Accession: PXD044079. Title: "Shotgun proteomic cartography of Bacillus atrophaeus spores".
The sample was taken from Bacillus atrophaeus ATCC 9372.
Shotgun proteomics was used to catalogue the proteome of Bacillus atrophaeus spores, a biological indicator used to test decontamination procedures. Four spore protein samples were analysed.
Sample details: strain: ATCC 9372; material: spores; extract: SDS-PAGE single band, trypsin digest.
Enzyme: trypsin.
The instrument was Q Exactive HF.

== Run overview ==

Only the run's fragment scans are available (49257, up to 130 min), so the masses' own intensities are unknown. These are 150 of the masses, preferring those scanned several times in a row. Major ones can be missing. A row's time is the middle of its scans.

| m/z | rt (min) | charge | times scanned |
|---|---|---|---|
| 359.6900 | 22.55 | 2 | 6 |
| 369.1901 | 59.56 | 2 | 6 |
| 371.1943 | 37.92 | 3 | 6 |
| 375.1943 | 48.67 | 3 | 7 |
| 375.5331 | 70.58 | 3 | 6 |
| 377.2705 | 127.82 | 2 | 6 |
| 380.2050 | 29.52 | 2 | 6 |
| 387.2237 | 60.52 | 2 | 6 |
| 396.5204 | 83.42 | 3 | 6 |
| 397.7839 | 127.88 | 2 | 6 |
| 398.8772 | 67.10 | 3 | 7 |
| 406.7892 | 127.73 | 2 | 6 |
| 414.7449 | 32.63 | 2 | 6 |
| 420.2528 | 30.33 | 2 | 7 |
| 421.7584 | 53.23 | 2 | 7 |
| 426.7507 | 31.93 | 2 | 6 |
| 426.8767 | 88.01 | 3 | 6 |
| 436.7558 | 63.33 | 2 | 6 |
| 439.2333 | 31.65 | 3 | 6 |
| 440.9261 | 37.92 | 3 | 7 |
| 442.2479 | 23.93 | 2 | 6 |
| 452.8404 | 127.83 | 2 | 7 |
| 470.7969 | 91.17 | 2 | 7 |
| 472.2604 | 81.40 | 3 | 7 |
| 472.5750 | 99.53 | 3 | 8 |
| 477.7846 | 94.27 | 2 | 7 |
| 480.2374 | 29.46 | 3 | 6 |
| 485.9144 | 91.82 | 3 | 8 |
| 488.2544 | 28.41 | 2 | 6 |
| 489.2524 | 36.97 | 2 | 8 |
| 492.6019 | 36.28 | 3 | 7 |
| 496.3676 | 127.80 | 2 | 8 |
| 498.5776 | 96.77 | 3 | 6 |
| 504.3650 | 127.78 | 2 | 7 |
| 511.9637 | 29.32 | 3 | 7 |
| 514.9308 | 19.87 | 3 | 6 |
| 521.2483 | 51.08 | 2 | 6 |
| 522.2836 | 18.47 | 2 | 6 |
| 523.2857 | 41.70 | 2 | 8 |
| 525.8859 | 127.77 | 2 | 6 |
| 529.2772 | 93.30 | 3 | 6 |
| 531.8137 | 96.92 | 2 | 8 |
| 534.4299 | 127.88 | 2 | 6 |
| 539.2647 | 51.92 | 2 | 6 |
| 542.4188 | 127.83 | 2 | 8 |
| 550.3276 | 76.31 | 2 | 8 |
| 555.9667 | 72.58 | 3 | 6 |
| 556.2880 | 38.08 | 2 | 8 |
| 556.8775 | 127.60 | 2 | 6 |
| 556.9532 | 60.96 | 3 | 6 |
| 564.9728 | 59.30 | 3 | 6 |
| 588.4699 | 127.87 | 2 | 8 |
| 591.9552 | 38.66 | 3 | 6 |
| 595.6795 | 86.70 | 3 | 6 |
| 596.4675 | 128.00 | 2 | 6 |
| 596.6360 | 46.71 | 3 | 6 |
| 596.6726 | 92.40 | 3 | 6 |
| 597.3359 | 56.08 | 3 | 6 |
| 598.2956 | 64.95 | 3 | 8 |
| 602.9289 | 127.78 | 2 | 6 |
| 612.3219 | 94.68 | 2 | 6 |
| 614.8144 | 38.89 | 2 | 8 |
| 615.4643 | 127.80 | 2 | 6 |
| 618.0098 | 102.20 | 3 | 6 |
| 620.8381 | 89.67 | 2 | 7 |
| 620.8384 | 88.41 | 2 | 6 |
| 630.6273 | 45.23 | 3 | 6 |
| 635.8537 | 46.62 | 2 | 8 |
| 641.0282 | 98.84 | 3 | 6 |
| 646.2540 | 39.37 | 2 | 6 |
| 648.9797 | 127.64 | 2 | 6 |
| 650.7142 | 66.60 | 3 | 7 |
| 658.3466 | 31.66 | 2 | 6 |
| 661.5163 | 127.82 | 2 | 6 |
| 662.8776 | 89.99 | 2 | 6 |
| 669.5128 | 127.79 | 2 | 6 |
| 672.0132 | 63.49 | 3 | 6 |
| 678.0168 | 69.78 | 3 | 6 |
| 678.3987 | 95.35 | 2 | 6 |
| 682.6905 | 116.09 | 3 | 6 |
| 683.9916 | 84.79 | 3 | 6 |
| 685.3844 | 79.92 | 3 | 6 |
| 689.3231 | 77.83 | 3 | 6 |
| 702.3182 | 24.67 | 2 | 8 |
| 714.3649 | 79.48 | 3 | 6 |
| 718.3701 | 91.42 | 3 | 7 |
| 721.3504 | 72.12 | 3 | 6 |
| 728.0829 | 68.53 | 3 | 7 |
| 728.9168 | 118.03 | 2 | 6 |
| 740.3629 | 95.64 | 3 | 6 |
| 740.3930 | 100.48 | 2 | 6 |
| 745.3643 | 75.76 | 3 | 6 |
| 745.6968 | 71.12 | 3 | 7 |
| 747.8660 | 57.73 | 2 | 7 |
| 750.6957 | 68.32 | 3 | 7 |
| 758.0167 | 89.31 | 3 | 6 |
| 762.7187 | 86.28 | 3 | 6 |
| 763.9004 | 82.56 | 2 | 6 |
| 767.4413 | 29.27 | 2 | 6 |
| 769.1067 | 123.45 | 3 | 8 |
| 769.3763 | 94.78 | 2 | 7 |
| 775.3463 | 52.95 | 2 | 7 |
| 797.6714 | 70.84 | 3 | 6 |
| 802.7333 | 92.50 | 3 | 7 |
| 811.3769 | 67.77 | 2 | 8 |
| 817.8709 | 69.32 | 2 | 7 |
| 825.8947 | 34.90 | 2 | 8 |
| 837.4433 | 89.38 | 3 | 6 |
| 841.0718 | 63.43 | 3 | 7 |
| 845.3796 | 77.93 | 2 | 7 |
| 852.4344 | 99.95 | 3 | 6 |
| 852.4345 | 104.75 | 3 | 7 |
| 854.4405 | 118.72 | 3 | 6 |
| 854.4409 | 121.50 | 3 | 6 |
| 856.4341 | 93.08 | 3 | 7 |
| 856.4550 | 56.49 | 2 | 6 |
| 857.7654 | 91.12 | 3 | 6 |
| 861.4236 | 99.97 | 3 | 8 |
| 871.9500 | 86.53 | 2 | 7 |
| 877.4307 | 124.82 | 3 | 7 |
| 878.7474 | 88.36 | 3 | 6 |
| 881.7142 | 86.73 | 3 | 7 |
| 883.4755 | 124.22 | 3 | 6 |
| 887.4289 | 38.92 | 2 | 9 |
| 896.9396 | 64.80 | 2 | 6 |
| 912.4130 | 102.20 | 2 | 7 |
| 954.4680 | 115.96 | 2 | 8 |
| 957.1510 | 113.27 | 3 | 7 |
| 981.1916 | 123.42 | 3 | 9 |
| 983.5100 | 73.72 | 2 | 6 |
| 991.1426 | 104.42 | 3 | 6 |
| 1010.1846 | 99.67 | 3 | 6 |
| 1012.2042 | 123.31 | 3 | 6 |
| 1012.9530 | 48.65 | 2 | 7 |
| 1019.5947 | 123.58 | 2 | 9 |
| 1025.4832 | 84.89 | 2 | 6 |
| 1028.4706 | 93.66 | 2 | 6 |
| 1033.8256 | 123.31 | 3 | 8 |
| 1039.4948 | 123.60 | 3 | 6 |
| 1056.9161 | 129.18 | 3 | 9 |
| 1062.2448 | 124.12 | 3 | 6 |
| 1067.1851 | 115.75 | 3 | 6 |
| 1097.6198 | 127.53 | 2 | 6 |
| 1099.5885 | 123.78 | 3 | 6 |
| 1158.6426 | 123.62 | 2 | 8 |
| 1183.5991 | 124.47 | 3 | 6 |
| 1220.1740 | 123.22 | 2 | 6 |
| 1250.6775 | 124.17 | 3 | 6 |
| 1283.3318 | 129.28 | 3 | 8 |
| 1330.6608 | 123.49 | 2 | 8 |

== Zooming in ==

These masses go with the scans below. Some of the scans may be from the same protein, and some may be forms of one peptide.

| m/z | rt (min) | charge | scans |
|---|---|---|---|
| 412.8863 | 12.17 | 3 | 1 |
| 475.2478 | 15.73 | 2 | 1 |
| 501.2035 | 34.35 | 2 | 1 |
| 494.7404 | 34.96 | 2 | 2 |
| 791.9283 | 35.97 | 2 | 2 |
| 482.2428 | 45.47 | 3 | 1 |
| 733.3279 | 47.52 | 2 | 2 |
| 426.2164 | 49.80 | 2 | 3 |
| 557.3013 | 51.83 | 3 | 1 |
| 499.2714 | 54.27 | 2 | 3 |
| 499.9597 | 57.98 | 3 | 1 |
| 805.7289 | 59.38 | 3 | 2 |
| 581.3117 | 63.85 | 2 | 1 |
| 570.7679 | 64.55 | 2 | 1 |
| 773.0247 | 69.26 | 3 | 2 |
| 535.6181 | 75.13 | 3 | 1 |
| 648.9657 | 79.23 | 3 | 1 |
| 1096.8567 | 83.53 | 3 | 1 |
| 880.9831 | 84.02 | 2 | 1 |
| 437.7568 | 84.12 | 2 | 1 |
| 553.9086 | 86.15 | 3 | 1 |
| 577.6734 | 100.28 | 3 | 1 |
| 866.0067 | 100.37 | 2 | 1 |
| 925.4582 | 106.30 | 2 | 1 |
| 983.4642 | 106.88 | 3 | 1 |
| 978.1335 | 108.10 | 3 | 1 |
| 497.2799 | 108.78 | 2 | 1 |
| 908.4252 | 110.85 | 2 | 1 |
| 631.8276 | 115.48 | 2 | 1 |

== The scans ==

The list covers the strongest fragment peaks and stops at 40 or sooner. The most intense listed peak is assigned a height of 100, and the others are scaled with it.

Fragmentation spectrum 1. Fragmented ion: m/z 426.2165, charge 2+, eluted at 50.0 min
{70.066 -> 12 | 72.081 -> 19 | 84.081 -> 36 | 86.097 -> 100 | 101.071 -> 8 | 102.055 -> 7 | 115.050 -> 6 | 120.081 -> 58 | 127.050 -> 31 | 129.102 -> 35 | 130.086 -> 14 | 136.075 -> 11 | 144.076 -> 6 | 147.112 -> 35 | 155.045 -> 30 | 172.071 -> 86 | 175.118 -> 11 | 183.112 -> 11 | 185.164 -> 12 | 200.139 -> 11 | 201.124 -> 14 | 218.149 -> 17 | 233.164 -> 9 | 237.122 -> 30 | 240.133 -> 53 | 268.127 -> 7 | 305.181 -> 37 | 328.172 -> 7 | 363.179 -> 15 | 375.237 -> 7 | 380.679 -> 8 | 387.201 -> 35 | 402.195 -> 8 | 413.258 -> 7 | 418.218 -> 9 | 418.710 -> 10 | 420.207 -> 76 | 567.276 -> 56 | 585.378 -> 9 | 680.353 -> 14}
Proposed sequence: GNLFDSAK [99%]
From: DUF2278 family protein (BATR1942_13790, A0ABM5M0W9)
Peak annotations: K-17 immonium 84.081, L/I immonium 86.097, F immonium 120.081, y1-18 129.102, y1-17 130.086, a2 144.076, y1 147.112, b2-17 155.045, b2 172.071, y2-18 200.139, y2-17 201.124, y2 218.149, b3-17 268.127, y3 305.181, y4-18 402.195, y4 420.207, y5 567.276, y6 680.353

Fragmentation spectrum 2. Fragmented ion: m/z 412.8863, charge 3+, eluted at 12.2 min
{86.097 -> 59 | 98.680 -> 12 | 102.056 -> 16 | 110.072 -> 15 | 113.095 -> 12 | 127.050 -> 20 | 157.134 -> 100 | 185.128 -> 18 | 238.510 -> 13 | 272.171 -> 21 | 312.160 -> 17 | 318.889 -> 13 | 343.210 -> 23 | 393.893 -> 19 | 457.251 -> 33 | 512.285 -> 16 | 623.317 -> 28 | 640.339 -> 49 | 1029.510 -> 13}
Proposed sequence: GNTKHELNAPR [90%]
From: Alkaline phosphatase family protein (BATR1942_04415, A0ABM5LVE3)
Peak annotations: L/I immonium 86.097, E immonium 102.056, H immonium 110.072, y2 272.171, y3 343.210, y4 457.251

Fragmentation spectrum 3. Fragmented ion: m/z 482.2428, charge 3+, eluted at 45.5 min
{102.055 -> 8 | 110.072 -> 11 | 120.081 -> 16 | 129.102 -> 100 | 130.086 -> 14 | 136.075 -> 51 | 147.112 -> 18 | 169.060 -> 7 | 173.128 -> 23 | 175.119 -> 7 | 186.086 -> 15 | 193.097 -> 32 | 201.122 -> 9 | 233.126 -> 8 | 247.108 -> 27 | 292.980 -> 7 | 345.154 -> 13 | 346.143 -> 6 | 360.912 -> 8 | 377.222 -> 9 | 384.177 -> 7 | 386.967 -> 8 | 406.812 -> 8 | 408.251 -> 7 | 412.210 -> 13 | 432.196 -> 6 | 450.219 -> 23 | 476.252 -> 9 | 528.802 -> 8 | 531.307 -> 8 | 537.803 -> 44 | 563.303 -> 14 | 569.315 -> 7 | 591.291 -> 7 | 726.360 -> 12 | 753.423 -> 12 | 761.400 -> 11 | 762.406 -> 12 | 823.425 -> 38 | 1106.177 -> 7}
Proposed sequence: QYAMKPYISSEK [99%]
From: YtzB (BATR1942_12740, A0ABM5M0D2)
Peak annotations: E immonium 102.055, y1-18 129.102, y1-17 130.086, Y immonium 136.075, y1 147.112, b3-18 345.154, b3-17 346.143, y7^2 412.210, y4 450.219, y8^2 476.252, y5 563.303, y6 726.360, y7 823.425

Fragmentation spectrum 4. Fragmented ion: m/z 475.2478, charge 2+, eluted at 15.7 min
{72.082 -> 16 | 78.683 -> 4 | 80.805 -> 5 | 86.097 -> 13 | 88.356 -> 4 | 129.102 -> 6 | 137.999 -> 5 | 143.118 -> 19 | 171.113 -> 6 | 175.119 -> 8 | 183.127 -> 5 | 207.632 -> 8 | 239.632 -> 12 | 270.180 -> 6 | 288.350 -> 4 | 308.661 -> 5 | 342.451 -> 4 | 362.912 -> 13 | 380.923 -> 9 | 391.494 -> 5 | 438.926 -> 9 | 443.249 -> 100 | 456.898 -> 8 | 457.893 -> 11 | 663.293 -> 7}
Proposed sequence: GIVSDM(ox)RR [90%]
From: DUF2278 family protein (BATR1942_13790, A0ABM5M0W9)
Peak annotations: V immonium 72.082, L/I immonium 86.097, a2 143.118, b2 171.113, y1 175.119, b3 270.180, precursor-64^2 443.249, y5-17 663.293

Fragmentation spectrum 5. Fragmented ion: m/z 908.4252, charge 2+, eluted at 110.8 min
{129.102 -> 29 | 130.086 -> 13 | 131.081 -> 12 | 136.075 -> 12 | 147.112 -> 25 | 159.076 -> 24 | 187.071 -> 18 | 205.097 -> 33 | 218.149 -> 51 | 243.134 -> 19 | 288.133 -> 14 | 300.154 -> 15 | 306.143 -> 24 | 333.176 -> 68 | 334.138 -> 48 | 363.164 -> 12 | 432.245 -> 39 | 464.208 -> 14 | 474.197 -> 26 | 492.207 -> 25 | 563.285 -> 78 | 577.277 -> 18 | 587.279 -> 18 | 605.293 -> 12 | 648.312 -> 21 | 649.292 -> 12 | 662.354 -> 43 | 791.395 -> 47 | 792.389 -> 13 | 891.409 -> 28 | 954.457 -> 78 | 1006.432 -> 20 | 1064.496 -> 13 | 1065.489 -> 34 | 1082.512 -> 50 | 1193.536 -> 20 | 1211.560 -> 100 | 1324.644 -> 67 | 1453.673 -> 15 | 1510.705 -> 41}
Proposed sequence: SAFGELEQYEVMVDAK [99%]
From: YtzB (BATR1942_12740, A0ABM5M0D2)
Peak annotations: y1-18 129.102, y1-17 130.086, a2 131.081, Y immonium 136.075, y1 147.112, b2 159.076, GE internal 187.071, FG internal 205.097, y2 218.149, EL internal 243.134, b3-18 288.133, GEL internal 300.154, b3 306.143, y3 333.176, FGE internal 334.138, b4 363.164, y4 432.245, b5-18 474.197, b5 492.207, y5 563.285, b6-18 587.279, b6 605.293, y6 662.354, y7 791.395, y8 954.457, y9-18 1064.496, y9-17 1065.489, y9 1082.512, y10 1211.560, y11 1324.644, y12 1453.673, y13 1510.705
Apparently also in the isolation window: VASGIELSLKQEDVTFDGWAIEC(cam)R (3+, m/z 908.45): y4 577.277, y5 648.312, y7 891.409, y8 1006.432

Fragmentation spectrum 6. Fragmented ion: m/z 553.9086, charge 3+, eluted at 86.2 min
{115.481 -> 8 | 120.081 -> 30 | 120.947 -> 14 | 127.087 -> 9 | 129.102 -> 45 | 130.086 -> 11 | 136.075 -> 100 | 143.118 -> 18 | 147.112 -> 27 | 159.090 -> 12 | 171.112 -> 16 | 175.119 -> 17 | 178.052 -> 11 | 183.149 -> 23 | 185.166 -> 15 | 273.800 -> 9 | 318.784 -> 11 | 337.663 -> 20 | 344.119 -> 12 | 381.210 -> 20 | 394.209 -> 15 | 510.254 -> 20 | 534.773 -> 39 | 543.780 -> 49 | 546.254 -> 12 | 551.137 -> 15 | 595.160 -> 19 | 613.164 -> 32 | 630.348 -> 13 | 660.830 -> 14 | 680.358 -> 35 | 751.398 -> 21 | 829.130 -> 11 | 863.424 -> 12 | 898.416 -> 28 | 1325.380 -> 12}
Proposed sequence: no peptide assigned

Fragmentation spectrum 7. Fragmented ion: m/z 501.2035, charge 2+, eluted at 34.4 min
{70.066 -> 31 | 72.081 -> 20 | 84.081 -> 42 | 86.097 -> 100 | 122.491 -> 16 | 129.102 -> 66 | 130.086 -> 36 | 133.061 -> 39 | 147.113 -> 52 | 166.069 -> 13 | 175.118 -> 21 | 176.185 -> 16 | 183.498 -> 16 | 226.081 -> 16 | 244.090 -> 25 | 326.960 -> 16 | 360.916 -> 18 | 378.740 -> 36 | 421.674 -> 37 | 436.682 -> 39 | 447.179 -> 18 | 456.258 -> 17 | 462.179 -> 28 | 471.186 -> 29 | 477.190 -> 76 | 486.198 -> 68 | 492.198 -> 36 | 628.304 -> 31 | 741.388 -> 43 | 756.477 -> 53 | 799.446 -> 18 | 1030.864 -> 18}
Proposed sequence: unknown

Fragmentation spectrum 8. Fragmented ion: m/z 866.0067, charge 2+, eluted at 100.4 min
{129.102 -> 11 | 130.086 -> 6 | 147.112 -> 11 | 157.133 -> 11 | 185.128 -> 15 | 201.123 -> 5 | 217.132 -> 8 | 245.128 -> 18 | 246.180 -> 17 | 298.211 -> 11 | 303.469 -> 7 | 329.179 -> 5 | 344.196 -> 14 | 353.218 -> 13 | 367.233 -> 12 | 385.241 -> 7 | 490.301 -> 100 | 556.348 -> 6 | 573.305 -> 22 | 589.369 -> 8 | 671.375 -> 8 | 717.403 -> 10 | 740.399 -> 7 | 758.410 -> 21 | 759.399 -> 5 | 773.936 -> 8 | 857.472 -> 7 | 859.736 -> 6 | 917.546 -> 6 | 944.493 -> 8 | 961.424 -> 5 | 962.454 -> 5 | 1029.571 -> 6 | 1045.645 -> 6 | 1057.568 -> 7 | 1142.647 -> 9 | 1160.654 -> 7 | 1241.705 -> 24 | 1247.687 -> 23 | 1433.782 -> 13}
Proposed sequence: ALISVSDKTNLVPFVK [99%]
From: Bifunctional purine biosynthesis protein PurH (purH, A0ABM5LTC5)
Peak annotations: y1-18 129.102, y1-17 130.086, y1 147.112, a2 157.133, b2 185.128, IS internal 201.123, PF-28 internal 217.132, PF internal 245.128, y2 246.180, b3 298.211, TNL internal 329.179, VPF internal 344.196, b4-18 367.233, b4 385.241, y4 490.301, y5 589.369, y13^2 717.403, y14^2 773.936, y8 917.546, b10 1029.571, y9 1045.645, b11 1142.647, y10 1160.654, b12 1241.705, y11 1247.687, y13 1433.782

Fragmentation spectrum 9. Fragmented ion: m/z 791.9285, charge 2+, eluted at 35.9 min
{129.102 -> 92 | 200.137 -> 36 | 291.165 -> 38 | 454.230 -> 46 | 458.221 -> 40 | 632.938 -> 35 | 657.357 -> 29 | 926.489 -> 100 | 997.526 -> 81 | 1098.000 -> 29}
Proposed sequence: AKEEKAPVYIYGSK [90%]
From: DUF2278 family protein (BATR1942_13790, A0ABM5M0W9)
Peak annotations: y1-18 129.102, b2 200.137, y3 291.165, y4 454.230, b4 458.221, b6 657.357, y8 926.489, y9 997.526

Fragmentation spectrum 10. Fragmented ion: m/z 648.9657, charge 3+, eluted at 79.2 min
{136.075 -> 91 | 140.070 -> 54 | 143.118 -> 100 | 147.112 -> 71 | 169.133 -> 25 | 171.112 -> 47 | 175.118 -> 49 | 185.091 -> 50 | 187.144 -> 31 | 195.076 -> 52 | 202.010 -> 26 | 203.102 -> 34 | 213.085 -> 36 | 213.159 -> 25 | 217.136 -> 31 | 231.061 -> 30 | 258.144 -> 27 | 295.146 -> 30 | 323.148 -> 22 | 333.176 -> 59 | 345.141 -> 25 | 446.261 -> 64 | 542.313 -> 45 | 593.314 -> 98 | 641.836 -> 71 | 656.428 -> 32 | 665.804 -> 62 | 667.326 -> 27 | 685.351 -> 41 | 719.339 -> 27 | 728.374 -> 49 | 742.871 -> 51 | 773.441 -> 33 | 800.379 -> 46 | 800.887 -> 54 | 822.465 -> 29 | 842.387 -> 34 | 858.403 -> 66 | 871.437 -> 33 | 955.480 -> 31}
Proposed sequence: ETDDDSPHFQVEVIGEK [99%]
From: DUF2278 family protein (BATR1942_13790, A0ABM5M0W9)
Peak annotations: y1 147.112, a2 203.102, b2-18 213.085, y2-18 258.144, y3 333.176, y4 446.261, y10^2 593.314, y11^2 641.836, y12^2 685.351, y13^2 742.871, y7 773.441, y14^2 800.379, y14^2 M+1 800.887

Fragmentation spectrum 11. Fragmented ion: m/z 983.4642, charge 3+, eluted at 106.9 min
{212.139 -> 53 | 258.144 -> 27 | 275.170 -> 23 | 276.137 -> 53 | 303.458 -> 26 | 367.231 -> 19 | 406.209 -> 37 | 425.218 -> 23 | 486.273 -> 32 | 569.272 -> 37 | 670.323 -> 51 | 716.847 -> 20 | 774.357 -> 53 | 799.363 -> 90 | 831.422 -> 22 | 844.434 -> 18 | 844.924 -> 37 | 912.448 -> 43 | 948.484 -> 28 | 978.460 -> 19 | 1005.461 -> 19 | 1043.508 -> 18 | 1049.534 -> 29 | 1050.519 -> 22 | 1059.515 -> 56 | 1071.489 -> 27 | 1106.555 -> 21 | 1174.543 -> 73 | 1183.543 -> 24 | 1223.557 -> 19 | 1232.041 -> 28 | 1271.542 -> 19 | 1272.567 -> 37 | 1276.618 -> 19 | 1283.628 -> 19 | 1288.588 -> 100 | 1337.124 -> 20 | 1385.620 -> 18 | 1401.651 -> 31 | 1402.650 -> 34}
Proposed sequence: M(ox)KPLPHEVTGPDNDLNDFIETYMQK [99%]
From: DUF2278 family protein (BATR1942_13790, A0ABM5M0W9)
Peak annotations: b2-64 212.139, y2-17 258.144, y2 275.170, b2 276.137, y3 406.209, b7^2 425.218, b4 486.273, y4 569.272, y5 670.323, b13^2 716.847, b14^2 774.357, y6 799.363, b7-18 831.422, y7 912.448, b8 948.484, b9 1049.534, y8 1059.515, b10 1106.555, y9 1174.543, y20^2 1183.543, y21-17^2 1223.557, y21^2 1232.041, y10-17 1271.542, y10 1288.588, y23^2 1337.124, y11 1401.651, y11 M+1 1402.650

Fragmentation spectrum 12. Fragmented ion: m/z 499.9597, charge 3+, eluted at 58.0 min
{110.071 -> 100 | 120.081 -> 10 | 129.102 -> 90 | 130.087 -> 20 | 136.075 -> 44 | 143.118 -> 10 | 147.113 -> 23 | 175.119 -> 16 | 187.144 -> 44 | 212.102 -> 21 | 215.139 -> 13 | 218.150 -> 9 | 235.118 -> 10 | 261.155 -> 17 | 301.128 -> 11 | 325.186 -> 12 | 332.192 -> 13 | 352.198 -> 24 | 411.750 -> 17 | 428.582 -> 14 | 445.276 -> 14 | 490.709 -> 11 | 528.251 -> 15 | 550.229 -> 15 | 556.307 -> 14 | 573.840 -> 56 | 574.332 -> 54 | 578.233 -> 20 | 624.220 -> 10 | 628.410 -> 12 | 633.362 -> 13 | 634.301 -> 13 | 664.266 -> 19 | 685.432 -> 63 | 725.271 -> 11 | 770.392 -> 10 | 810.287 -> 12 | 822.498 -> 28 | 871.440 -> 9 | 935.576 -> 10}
Proposed sequence: TLHPNIHGGLLAVR [99%]
From: Bifunctional purine biosynthesis protein PurH (purH, A0ABM5LTC5)
Peak annotations: H immonium 110.071, y1 175.119, a2 187.144, PN internal 212.102, b2 215.139, HP internal 235.118, PNI internal 325.186, b3 352.198, y8^2 411.750, y12^3 428.582, y11^2 573.840, y6 628.410, y7 685.432, y8 822.498, y9 935.576

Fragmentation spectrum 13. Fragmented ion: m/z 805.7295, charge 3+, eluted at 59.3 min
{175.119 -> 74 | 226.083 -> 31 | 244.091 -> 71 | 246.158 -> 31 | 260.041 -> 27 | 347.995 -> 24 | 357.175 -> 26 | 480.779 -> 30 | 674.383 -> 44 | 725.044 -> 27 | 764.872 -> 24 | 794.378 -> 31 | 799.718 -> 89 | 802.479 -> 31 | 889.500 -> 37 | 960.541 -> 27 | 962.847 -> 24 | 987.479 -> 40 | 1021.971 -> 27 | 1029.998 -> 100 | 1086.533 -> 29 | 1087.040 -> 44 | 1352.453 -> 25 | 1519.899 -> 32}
Proposed sequence: unassigned

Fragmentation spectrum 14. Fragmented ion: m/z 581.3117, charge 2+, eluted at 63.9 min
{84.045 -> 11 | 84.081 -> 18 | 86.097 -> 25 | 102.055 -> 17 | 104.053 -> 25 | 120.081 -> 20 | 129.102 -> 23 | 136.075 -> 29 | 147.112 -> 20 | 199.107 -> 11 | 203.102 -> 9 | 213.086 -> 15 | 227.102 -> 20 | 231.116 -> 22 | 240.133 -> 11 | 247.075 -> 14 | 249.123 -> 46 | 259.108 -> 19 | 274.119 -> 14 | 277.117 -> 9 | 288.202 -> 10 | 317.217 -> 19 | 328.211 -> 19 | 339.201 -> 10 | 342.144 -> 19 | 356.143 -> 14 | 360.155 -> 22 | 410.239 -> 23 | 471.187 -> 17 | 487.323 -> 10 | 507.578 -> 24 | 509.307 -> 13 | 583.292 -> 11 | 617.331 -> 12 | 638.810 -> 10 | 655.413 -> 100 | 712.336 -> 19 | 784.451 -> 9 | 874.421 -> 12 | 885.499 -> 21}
Proposed sequence: EFTEPAAVAVK [99%]
From: Bifunctional purine biosynthesis protein PurH (purH, A0ABM5LTC5)
Peak annotations: E-18 immonium 84.045, K-17 immonium 84.081, a1 102.055, F immonium 120.081, y1-18 129.102, y1 147.112, EP-28 internal 199.107, EP internal 227.102, PAA internal 240.133, a2 249.123, b2-18 259.108, b2 277.117, y3 317.217, y7^2 328.211, PAAV internal 339.201, b3-18 360.155, PAAVA internal 410.239, y5 487.323, PAAVAV internal 509.307, y7 655.413, y8 784.451, y9 885.499

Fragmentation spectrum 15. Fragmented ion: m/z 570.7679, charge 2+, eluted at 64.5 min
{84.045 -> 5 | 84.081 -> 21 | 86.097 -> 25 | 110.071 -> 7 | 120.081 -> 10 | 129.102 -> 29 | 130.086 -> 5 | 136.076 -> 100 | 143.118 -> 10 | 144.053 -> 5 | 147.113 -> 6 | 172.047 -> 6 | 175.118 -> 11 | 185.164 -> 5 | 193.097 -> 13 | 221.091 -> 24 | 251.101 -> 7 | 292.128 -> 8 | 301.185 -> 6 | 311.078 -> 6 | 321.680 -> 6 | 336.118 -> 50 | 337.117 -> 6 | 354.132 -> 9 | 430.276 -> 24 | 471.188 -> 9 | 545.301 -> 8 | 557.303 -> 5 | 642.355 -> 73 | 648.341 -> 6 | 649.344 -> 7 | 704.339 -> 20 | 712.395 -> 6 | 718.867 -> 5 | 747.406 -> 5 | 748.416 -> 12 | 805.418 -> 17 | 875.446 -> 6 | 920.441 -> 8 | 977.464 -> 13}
Proposed sequence: YGDYPDALAR [99%]
From: Alkaline phosphatase family protein (BATR1942_04415, A0ABM5LVE3)
Peak annotations: L/I immonium 86.097, Y immonium 136.076, y1 175.118, a2 193.097, b2 221.091, y6^2 321.680, b3 336.118, y4 430.276, y5 545.301, y6 642.355, y7 805.418, y8 920.441, y9 977.464

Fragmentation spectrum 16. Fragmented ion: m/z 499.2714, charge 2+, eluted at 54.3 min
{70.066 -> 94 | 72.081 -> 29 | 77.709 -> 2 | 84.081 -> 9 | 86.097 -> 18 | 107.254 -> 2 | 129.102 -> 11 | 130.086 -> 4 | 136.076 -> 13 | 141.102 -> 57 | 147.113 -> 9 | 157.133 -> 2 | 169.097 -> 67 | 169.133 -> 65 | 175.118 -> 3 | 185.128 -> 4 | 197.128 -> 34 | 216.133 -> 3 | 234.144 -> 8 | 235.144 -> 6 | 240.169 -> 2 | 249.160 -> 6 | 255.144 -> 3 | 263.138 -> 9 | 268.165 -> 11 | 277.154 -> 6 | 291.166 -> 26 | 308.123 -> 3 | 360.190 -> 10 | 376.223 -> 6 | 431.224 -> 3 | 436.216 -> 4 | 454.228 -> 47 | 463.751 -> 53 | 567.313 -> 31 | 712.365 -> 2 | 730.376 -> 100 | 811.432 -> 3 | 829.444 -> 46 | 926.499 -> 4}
Compared with scan 9, this peptide measures about 585.31 Da lighter. Recurring here: scan 9's y3, y4 and y8.
Proposed sequence: APVYIYGSK [99%]
From: DUF2278 family protein (BATR1942_13790, A0ABM5M0W9)
Peak annotations: P immonium 70.066, V immonium 72.081, K-17 immonium 84.081, L/I immonium 86.097, y1-18 129.102, y1-17 130.086, Y immonium 136.076, a2 141.102, y1 147.113, b2 169.097, PV-28 internal 169.133, PV internal 197.128, y2-18 216.133, y2 234.144, VY-28 internal 235.144, a3 240.169, YI-28 internal 249.160, VY internal 263.138, b3 268.165, YI internal 277.154, y3 291.166, YGS internal 308.123, PVY internal 360.190, VYI internal 376.223, b4 431.224, y4-18 436.216, y4 454.228, y8^2 463.751, y5 567.313, y6-18 712.365, y6 730.376, y7-18 811.432, y7 829.444, y8 926.499

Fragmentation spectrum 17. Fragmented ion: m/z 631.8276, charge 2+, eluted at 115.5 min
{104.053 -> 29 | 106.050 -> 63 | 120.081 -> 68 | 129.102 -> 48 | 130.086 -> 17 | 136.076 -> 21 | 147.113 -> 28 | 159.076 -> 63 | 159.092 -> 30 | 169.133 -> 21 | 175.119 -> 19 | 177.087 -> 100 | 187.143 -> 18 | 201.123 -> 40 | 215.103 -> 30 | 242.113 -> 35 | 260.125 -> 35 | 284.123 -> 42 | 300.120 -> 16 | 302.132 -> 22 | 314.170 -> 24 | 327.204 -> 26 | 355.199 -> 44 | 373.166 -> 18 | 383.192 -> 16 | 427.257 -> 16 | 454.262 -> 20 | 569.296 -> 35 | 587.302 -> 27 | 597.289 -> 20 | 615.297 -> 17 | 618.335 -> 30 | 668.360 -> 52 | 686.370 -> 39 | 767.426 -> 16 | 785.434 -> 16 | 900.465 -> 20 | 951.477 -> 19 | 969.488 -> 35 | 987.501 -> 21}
Proposed sequence: TGTIVDVVDSVAS [99%]
From: YtzB (BATR1942_12740, A0ABM5M0D2)
Peak annotations: y1 106.050, b2 159.076, y2 177.087, VD internal 215.103, b3-18 242.113, b3 260.125, VDS-18 internal 284.123, VDS internal 302.132, VDV internal 314.170, b4-18 355.199, IVDV internal 427.257, b5-18 454.262, b6-18 569.296, b6 587.302, b7-18 668.360, b7 686.370, b8-18 767.426, b8 785.434, b9 900.465, b10-18 969.488, b10 987.501

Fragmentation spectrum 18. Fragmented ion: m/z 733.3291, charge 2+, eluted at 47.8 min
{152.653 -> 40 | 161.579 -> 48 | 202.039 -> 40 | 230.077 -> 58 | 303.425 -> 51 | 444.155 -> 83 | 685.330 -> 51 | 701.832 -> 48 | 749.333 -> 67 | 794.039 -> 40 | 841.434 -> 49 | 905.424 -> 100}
Proposed sequence: DNMTVGVGAGQM(ox)NR [60%]
From: Bifunctional purine biosynthesis protein PurH (purH, A0ABM5LTC5), if the peptide is right
Peak annotations: b2 230.077, b4-18 444.155, y7 749.333, y9 905.424

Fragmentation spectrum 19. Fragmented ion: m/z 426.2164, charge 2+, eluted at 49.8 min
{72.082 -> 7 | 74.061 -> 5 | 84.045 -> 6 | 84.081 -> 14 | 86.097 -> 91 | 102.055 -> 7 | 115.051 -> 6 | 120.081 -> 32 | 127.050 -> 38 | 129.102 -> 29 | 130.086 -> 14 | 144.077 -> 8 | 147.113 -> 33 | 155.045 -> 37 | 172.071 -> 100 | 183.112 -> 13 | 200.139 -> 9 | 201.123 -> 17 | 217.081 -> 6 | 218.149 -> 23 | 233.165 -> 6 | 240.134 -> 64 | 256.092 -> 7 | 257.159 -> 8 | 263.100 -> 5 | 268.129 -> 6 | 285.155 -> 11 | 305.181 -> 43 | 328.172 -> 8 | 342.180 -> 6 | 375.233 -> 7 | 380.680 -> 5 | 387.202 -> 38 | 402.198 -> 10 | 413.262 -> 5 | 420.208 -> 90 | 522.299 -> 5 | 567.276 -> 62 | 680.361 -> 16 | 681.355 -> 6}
Same precursor as scan 1 and at about the same time. The peaks in common include that scan's b2, y1, y2, y3, y4, y5 and y6.
Proposed sequence: GNLFDSAK [99%]
From: DUF2278 family protein (BATR1942_13790, A0ABM5M0W9)
Peak annotations: K-17 immonium 84.081, L/I immonium 86.097, F immonium 120.081, y1-18 129.102, y1-17 130.086, a2 144.077, y1 147.113, b2-17 155.045, b2 172.071, y2-18 200.139, y2-17 201.123, y2 218.149, a3 257.159, FD internal 263.100, b3-17 268.129, b3 285.155, y3 305.181, y4-18 402.198, y4 420.208, y5 567.276, y6 680.361

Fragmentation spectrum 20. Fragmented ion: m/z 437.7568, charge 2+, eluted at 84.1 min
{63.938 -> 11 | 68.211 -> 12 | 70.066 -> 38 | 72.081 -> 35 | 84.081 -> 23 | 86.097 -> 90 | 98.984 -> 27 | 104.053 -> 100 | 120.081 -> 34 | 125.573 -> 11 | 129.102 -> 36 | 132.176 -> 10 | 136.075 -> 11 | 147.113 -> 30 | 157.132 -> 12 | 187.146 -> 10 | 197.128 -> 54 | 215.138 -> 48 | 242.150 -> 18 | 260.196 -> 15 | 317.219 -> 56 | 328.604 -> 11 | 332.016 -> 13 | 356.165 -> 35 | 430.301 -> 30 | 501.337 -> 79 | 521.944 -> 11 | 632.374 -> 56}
Proposed sequence: ELMALGLK [99%]
From: Alkaline phosphatase family protein (BATR1942_04415, A0ABM5LVE3)
Peak annotations: K-17 immonium 84.081, L/I immonium 86.097, M immonium 104.053, y1-18 129.102, y1 147.113, a2 215.138, ALG internal 242.150, y2 260.196, y3 317.219, b3-18 356.165, y4 430.301, y5 501.337, y6 632.374

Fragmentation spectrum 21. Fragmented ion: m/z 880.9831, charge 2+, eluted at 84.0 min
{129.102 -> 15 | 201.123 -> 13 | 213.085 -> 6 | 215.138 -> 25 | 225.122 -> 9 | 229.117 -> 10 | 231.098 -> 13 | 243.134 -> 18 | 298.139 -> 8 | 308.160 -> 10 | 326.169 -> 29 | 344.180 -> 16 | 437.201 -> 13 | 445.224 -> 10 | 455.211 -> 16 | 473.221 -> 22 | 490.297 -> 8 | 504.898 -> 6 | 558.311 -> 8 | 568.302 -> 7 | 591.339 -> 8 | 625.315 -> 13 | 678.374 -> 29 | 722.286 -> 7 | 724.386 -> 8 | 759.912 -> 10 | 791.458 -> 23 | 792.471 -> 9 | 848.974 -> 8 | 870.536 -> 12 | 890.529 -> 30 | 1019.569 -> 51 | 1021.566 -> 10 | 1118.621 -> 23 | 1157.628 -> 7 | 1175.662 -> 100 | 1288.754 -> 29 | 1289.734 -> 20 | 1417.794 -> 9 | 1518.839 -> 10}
Proposed sequence: ELTELGVEVISTGGTKK [99%]
From: Bifunctional purine biosynthesis protein PurH (purH, A0ABM5LTC5)
Peak annotations: y1-18 129.102, IS internal 201.123, TE-18 internal 213.085, a2 215.138, b2-18 225.122, VE internal 229.117, TE internal 231.098, b2 243.134, b3-18 326.169, b3 344.180, a4 445.224, b4-18 455.211, b4 473.221, y5 490.297, b5-18 568.302, y6 591.339, b6-18 625.315, y7 678.374, b7-18 724.386, y15^2 759.912, y8 791.458, y9 890.529, y10 1019.569, y11 1118.621, y12 1175.662, y13 1288.754, y14 1417.794, y15 1518.839

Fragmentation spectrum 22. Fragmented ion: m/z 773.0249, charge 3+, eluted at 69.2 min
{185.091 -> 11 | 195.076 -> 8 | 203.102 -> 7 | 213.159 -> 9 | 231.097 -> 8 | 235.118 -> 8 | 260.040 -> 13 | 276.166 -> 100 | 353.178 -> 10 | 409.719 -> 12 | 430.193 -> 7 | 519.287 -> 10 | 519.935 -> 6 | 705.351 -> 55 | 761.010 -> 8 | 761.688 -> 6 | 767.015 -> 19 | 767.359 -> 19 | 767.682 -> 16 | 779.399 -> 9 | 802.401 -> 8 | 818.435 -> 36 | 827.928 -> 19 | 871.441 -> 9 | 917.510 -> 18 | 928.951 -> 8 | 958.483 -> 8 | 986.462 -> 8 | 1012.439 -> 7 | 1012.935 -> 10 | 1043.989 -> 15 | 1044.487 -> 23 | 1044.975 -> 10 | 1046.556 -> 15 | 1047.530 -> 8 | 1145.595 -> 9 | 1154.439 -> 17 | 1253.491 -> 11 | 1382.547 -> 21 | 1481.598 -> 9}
Compared with scan 10, this peptide measures about 372.18 Da heavier. Shifted by that mass, divided by the ion's charge: scan 10's y1 to 519.287 (y4 here), y3 to 705.351 (y6 here), y4 to 818.435 (y7 here), y7 to 1145.595 (y10 here), y10^2 to 779.399 (y13^2 here).
Proposed sequence: ETDDDSPHFQVEVIGEKDTR [99%]
From: DUF2278 family protein (BATR1942_13790, A0ABM5M0W9)
Peak annotations: SP internal 185.091, a2 203.102, VI internal 213.159, b2 231.097, PH internal 235.118, y2 276.166, y6^2 353.178, y7^2 409.719, GEKD internal 430.193, y4 519.287, y6 705.351, precursor-18^3 767.015, precursor-17^3 767.359, y13^2 779.399, y7 818.435, y14^2 827.928, y15^2 871.441, y8 917.510, y16^2 928.951, y17^2 986.462, b18-18^2 1012.439, b18-17^2 1012.935, y18^2 1043.989, y18^2 M+1 1044.487, y9 1046.556, y10 1145.595, b10-18 1154.439, b11-18 1253.491, b12-18 1382.547, b13-18 1481.598

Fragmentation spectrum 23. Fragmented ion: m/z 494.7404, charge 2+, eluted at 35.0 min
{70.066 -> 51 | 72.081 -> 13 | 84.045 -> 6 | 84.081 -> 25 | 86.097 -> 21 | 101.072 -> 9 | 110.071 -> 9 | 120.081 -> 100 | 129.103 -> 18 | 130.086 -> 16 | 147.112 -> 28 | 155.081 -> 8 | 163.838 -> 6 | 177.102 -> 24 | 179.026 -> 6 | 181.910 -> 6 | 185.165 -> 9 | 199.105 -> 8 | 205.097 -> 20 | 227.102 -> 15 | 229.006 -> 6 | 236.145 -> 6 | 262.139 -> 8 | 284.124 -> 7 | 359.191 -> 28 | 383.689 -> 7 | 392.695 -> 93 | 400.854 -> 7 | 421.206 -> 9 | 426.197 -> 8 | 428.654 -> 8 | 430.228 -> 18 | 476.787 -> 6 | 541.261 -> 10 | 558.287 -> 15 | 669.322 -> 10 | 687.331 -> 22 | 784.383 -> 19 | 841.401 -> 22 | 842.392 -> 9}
Proposed sequence: FGPEQAPDK [99%]
From: DUF2278 family protein (BATR1942_13790, A0ABM5M0W9)
Peak annotations: P immonium 70.066, E-18 immonium 84.045, K-17 immonium 84.081, Q immonium 101.072, F immonium 120.081, y1-18 129.103, y1-17 130.086, y1 147.112, GP internal 155.081, a2 177.102, PE-28 internal 199.105, b2 205.097, PE internal 227.102, y2 262.139, GPE internal 284.124, y3 359.191, y7-18^2 383.689, y7^2 392.695, y8^2 421.206, PEQA internal 426.197, y4 430.228, y5-17 541.261, y5 558.287, y6-18 669.322, y6 687.331, y7 784.383, y8 841.401

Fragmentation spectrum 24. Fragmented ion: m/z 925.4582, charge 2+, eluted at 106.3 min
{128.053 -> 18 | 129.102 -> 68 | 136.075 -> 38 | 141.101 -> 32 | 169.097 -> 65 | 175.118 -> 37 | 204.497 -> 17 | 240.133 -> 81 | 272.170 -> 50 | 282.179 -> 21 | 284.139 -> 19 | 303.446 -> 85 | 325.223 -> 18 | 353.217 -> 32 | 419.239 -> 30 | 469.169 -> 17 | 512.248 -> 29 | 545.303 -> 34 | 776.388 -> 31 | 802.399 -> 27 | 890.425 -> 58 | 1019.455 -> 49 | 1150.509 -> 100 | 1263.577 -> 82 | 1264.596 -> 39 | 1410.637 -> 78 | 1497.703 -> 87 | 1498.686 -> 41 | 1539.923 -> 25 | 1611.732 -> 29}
Proposed sequence: APALSFLMENGHYFPR [99%]
From: Alkaline phosphatase family protein (BATR1942_04415, A0ABM5LVE3)
Peak annotations: Y immonium 136.075, a2 141.101, b2 169.097, y1 175.118, b3 240.133, y2 272.170, PAL internal 282.179, a4 325.223, b4 353.217, y3 419.239, y6 776.388, y7 890.425, y8 1019.455, y9 1150.509, y10 1263.577, y12 1497.703

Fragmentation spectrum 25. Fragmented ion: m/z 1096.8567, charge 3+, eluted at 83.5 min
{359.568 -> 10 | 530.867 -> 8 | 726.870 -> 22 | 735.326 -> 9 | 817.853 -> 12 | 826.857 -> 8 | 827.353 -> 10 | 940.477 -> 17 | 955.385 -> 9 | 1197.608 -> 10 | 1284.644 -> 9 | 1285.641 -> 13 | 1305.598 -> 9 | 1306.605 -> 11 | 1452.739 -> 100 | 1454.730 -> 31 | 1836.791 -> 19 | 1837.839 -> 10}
Proposed sequence: YGENPHQEATFYQSALPASGSIASAEQLHGK [60%]
From: Bifunctional purine biosynthesis protein PurH (purH, A0ABM5LTC5), if the peptide is right
Peak annotations: y15^2 726.870, b14-18^2 817.853, b14^2 826.857, b14^2 M+1 827.353, y9 940.477, b8 955.385, y12 1197.608, y13 1284.644, y13 M+1 1285.641, y15 1452.739, b16 1836.791

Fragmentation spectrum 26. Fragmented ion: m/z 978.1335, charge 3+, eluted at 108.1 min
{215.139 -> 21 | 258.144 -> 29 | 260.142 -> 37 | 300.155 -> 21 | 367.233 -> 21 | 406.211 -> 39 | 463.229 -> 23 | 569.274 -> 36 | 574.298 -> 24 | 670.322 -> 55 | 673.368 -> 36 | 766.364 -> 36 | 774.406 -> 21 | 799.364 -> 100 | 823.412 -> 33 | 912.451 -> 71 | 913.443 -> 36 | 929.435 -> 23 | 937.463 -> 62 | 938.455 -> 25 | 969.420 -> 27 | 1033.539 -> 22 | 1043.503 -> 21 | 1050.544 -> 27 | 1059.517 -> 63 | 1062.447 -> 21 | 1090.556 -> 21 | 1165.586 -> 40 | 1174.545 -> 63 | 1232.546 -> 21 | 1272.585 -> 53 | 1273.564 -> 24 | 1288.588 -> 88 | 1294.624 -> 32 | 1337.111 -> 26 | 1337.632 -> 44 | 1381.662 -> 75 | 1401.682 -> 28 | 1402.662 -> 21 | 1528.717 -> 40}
Against scan 11, the neutral mass is about 15.99 Da lighter. Shared peaks include scan 11's y4, y5, y6, y7, y8, y9, y10 and y11. Shifted by that mass, divided by the ion's charge: that scan's b2 to 260.142, b14^2 to 766.364.
Proposed sequence: MKPLPHEVTGPDNDLNDFIETYMQK [99%]
From: DUF2278 family protein (BATR1942_13790, A0ABM5M0W9)
Peak annotations: y2-17 258.144, b2 260.142, y3 406.211, PHEV internal 463.229, y4 569.274, PLPHE internal 574.298, y5 670.322, PLPHEV internal 673.368, b14^2 766.364, y6 799.364, y7 912.451, y8 1059.517, y9 1174.545, y10 1288.588, y11 1401.682

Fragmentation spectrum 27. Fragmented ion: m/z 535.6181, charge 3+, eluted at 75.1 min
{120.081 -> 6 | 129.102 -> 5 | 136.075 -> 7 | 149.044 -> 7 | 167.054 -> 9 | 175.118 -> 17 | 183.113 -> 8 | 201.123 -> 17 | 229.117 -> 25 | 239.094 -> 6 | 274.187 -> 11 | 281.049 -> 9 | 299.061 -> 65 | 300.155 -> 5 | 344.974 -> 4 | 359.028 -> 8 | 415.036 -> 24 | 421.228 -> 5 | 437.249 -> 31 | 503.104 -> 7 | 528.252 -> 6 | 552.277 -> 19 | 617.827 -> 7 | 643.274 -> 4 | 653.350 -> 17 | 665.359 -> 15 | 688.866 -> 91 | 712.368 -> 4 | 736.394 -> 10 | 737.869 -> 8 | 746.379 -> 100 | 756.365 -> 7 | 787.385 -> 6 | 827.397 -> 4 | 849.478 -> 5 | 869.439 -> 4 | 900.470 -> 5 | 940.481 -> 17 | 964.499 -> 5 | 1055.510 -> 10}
Proposed sequence: IDAANRDLALDYVR [99%]
From: DUF2278 family protein (BATR1942_13790, A0ABM5M0W9)
Peak annotations: Y immonium 136.075, y1 175.118, a2 201.123, b2 229.117, y2 274.187, b3 300.155, y3 437.249, y4 552.277, y10^2 617.827, y11^2 653.350, y5 665.359, y12^2 688.866, y6 736.394, y13-17^2 737.869, y13^2 746.379, b7 756.365, y7 849.478, b8 869.439, b9 940.481, y8 964.499

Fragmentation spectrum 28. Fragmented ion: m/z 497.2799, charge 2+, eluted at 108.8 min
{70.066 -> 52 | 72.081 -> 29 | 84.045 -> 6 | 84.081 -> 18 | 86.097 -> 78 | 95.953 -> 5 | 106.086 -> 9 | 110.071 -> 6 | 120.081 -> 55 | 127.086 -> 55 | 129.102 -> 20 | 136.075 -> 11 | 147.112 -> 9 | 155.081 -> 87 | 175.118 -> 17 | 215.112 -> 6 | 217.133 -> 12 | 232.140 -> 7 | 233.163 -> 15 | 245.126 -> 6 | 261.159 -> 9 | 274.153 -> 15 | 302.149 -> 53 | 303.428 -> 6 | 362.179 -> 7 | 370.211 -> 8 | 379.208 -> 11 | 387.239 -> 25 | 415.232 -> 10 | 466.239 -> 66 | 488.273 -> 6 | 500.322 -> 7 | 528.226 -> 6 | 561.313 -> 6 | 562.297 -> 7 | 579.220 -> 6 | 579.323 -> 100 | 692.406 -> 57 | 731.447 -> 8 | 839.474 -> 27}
Proposed sequence: GPFLLSFGR [99%]
From: Alkaline phosphatase family protein (BATR1942_04415, A0ABM5LVE3)
Peak annotations: P immonium 70.066, L/I immonium 86.097, F immonium 120.081, a2 127.086, b2 155.081, y1 175.118, y2-17 215.112, PF-28 internal 217.133, y2 232.140, FL-28 internal 233.163, PF internal 245.126, FL internal 261.159, a3 274.153, b3 302.149, y3-17 362.179, y3 379.208, a4 387.239, b4 415.232, y4 466.239, precursor-18^2 488.273, y5-18 561.313, y5-17 562.297, y5 579.323, y6 692.406, y7 839.474

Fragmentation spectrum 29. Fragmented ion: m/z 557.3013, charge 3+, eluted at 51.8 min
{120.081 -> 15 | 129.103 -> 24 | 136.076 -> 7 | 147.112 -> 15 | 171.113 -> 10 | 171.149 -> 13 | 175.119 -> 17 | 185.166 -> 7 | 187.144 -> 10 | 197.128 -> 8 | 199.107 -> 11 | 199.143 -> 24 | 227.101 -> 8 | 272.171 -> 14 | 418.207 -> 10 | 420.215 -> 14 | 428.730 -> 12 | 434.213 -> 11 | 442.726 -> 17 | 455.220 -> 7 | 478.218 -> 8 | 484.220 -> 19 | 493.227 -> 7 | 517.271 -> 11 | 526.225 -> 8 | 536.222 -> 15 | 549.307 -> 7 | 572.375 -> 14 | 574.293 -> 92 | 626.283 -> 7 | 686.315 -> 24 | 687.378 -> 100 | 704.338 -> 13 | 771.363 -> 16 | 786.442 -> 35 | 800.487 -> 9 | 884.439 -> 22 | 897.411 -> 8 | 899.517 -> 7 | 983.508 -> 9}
Proposed sequence: TPSKNDQLVLGVNER [99%]
From: Alkaline phosphatase family protein (BATR1942_04415, A0ABM5LVE3)
Peak annotations: a2 171.113, y1 175.119, b2 199.107, y3 418.207, b8-17^2 434.213, b8^2 442.726, y4 517.271, y5 574.293, b6-17 626.283, y6 687.378, b7 771.363, y7 786.442, b8 884.439, y8 899.517, b9 983.508

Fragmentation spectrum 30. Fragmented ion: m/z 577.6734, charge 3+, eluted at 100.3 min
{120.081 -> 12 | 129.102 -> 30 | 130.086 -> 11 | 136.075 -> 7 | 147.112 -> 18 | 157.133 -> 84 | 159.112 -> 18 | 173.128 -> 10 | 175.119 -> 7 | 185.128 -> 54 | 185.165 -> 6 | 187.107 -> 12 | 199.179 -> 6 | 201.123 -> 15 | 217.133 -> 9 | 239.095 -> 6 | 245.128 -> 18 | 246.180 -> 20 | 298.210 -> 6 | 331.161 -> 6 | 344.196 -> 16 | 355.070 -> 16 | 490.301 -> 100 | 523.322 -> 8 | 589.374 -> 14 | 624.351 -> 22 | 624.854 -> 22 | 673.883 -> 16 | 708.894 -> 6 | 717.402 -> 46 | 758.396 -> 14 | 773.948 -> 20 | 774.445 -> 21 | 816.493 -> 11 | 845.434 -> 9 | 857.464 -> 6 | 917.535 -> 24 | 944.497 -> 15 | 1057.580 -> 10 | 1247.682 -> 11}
Same neutral mass as scan 8, in a different charge state and at about the same time. Recurring here: that scan's y1, y2, y4, y5, y8, y11, y13^2 and y14^2.
Proposed sequence: ALISVSDKTNLVPFVK [99%]
From: Bifunctional purine biosynthesis protein PurH (purH, A0ABM5LTC5)
Peak annotations: F immonium 120.081, y1-18 129.102, y1-17 130.086, y1 147.112, a2 157.133, SV-28 internal 159.112, IS-28 internal 173.128, b2 185.128, SV internal 187.107, IS internal 201.123, PF-28 internal 217.133, PF internal 245.128, y2 246.180, b3 298.210, SDK internal 331.161, VPF internal 344.196, y4 490.301, y9^2 523.322, y5 589.374, y11^2 624.351, y11^2 M+1 624.854, y12^2 673.883, y13-17^2 708.894, y13^2 717.402, y14^2 773.948, y14^2 M+1 774.445, y7 816.493, y8 917.535, y11 1247.682

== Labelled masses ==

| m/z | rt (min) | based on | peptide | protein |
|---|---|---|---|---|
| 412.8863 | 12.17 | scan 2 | GNTKHELNAPR | Alkaline phosphatase family protein (A0ABM5LVE3) |
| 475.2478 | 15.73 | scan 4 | GIVSDM(ox)RR | DUF2278 family protein (A0ABM5M0W9) |
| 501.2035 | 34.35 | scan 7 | unknown | - |
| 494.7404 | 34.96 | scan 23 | FGPEQAPDK | DUF2278 family protein (A0ABM5M0W9) |
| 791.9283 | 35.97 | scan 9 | AKEEKAPVYIYGSK | DUF2278 family protein (A0ABM5M0W9) |
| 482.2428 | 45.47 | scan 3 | QYAMKPYISSEK | YtzB (A0ABM5M0D2) |
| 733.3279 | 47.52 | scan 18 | DNMTVGVGAGQM(ox)NR (uncertain) | purH, if the peptide is right |
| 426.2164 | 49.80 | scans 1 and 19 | GNLFDSAK | DUF2278 family protein (A0ABM5M0W9) |
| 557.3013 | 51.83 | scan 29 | TPSKNDQLVLGVNER | Alkaline phosphatase family protein (A0ABM5LVE3) |
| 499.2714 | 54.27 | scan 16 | APVYIYGSK | DUF2278 family protein (A0ABM5M0W9) |
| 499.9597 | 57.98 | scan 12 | TLHPNIHGGLLAVR | purH |
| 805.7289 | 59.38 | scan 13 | unknown | - |
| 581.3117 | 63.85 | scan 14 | EFTEPAAVAVK | purH |
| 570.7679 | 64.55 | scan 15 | YGDYPDALAR | Alkaline phosphatase family protein (A0ABM5LVE3) |
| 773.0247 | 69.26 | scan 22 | ETDDDSPHFQVEVIGEKDTR | DUF2278 family protein (A0ABM5M0W9) |
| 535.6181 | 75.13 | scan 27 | IDAANRDLALDYVR | DUF2278 family protein (A0ABM5M0W9) |
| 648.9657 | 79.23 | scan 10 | ETDDDSPHFQVEVIGEK | DUF2278 family protein (A0ABM5M0W9) |
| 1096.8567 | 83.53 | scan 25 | YGENPHQEATFYQSALPASGSIASAEQLHGK (uncertain) | purH, if the peptide is right |
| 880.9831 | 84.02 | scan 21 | ELTELGVEVISTGGTKK | purH |
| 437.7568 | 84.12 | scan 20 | ELMALGLK | Alkaline phosphatase family protein (A0ABM5LVE3) |
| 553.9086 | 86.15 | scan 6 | unknown | - |
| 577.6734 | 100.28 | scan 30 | ALISVSDKTNLVPFVK | purH |
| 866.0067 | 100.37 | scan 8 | ALISVSDKTNLVPFVK | purH |
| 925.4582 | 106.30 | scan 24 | APALSFLMENGHYFPR | Alkaline phosphatase family protein (A0ABM5LVE3) |
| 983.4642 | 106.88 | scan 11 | M(ox)KPLPHEVTGPDNDLNDFIETYMQK | DUF2278 family protein (A0ABM5M0W9) |
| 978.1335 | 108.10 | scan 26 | MKPLPHEVTGPDNDLNDFIETYMQK | DUF2278 family protein (A0ABM5M0W9) |
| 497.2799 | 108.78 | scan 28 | GPFLLSFGR | Alkaline phosphatase family protein (A0ABM5LVE3) |
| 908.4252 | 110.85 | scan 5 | SAFGELEQYEVMVDAK | YtzB (A0ABM5M0D2) |
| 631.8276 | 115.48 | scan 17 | TGTIVDVVDSVAS | YtzB (A0ABM5M0D2) |

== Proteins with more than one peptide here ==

- Scans 1, 4, 9, 10, 11, 16, 19, 22, 23, 26 and 27: 9 peptides of DUF2278 family protein (BATR1942_13790, A0ABM5M0W9). These scans cover residues 11-38 and 80-149 of its 225 residues.
- Scans 2, 15, 20, 24, 28 and 29: 6 peptides of Alkaline phosphatase family protein (BATR1942_04415, A0ABM5LVE3). These scans cover residues 66-81, 130-137, 180-190, 206-214, 340-354 and 438-447 of its 523 residues.
- Scans 3, 5 and 17: 3 peptides of YtzB (BATR1942_12740, A0ABM5M0D2). These scans cover residues 22-33 and 77-105 of its 105 residues.
- Scans 8, 12, 14, 21 and 30: 4 peptides of Bifunctional purine biosynthesis protein PurH (purH, A0ABM5LTC5). These scans cover residues 6-38, 66-79 and 264-274 of its 512 residues. Scans 18 and 25 may belong here too.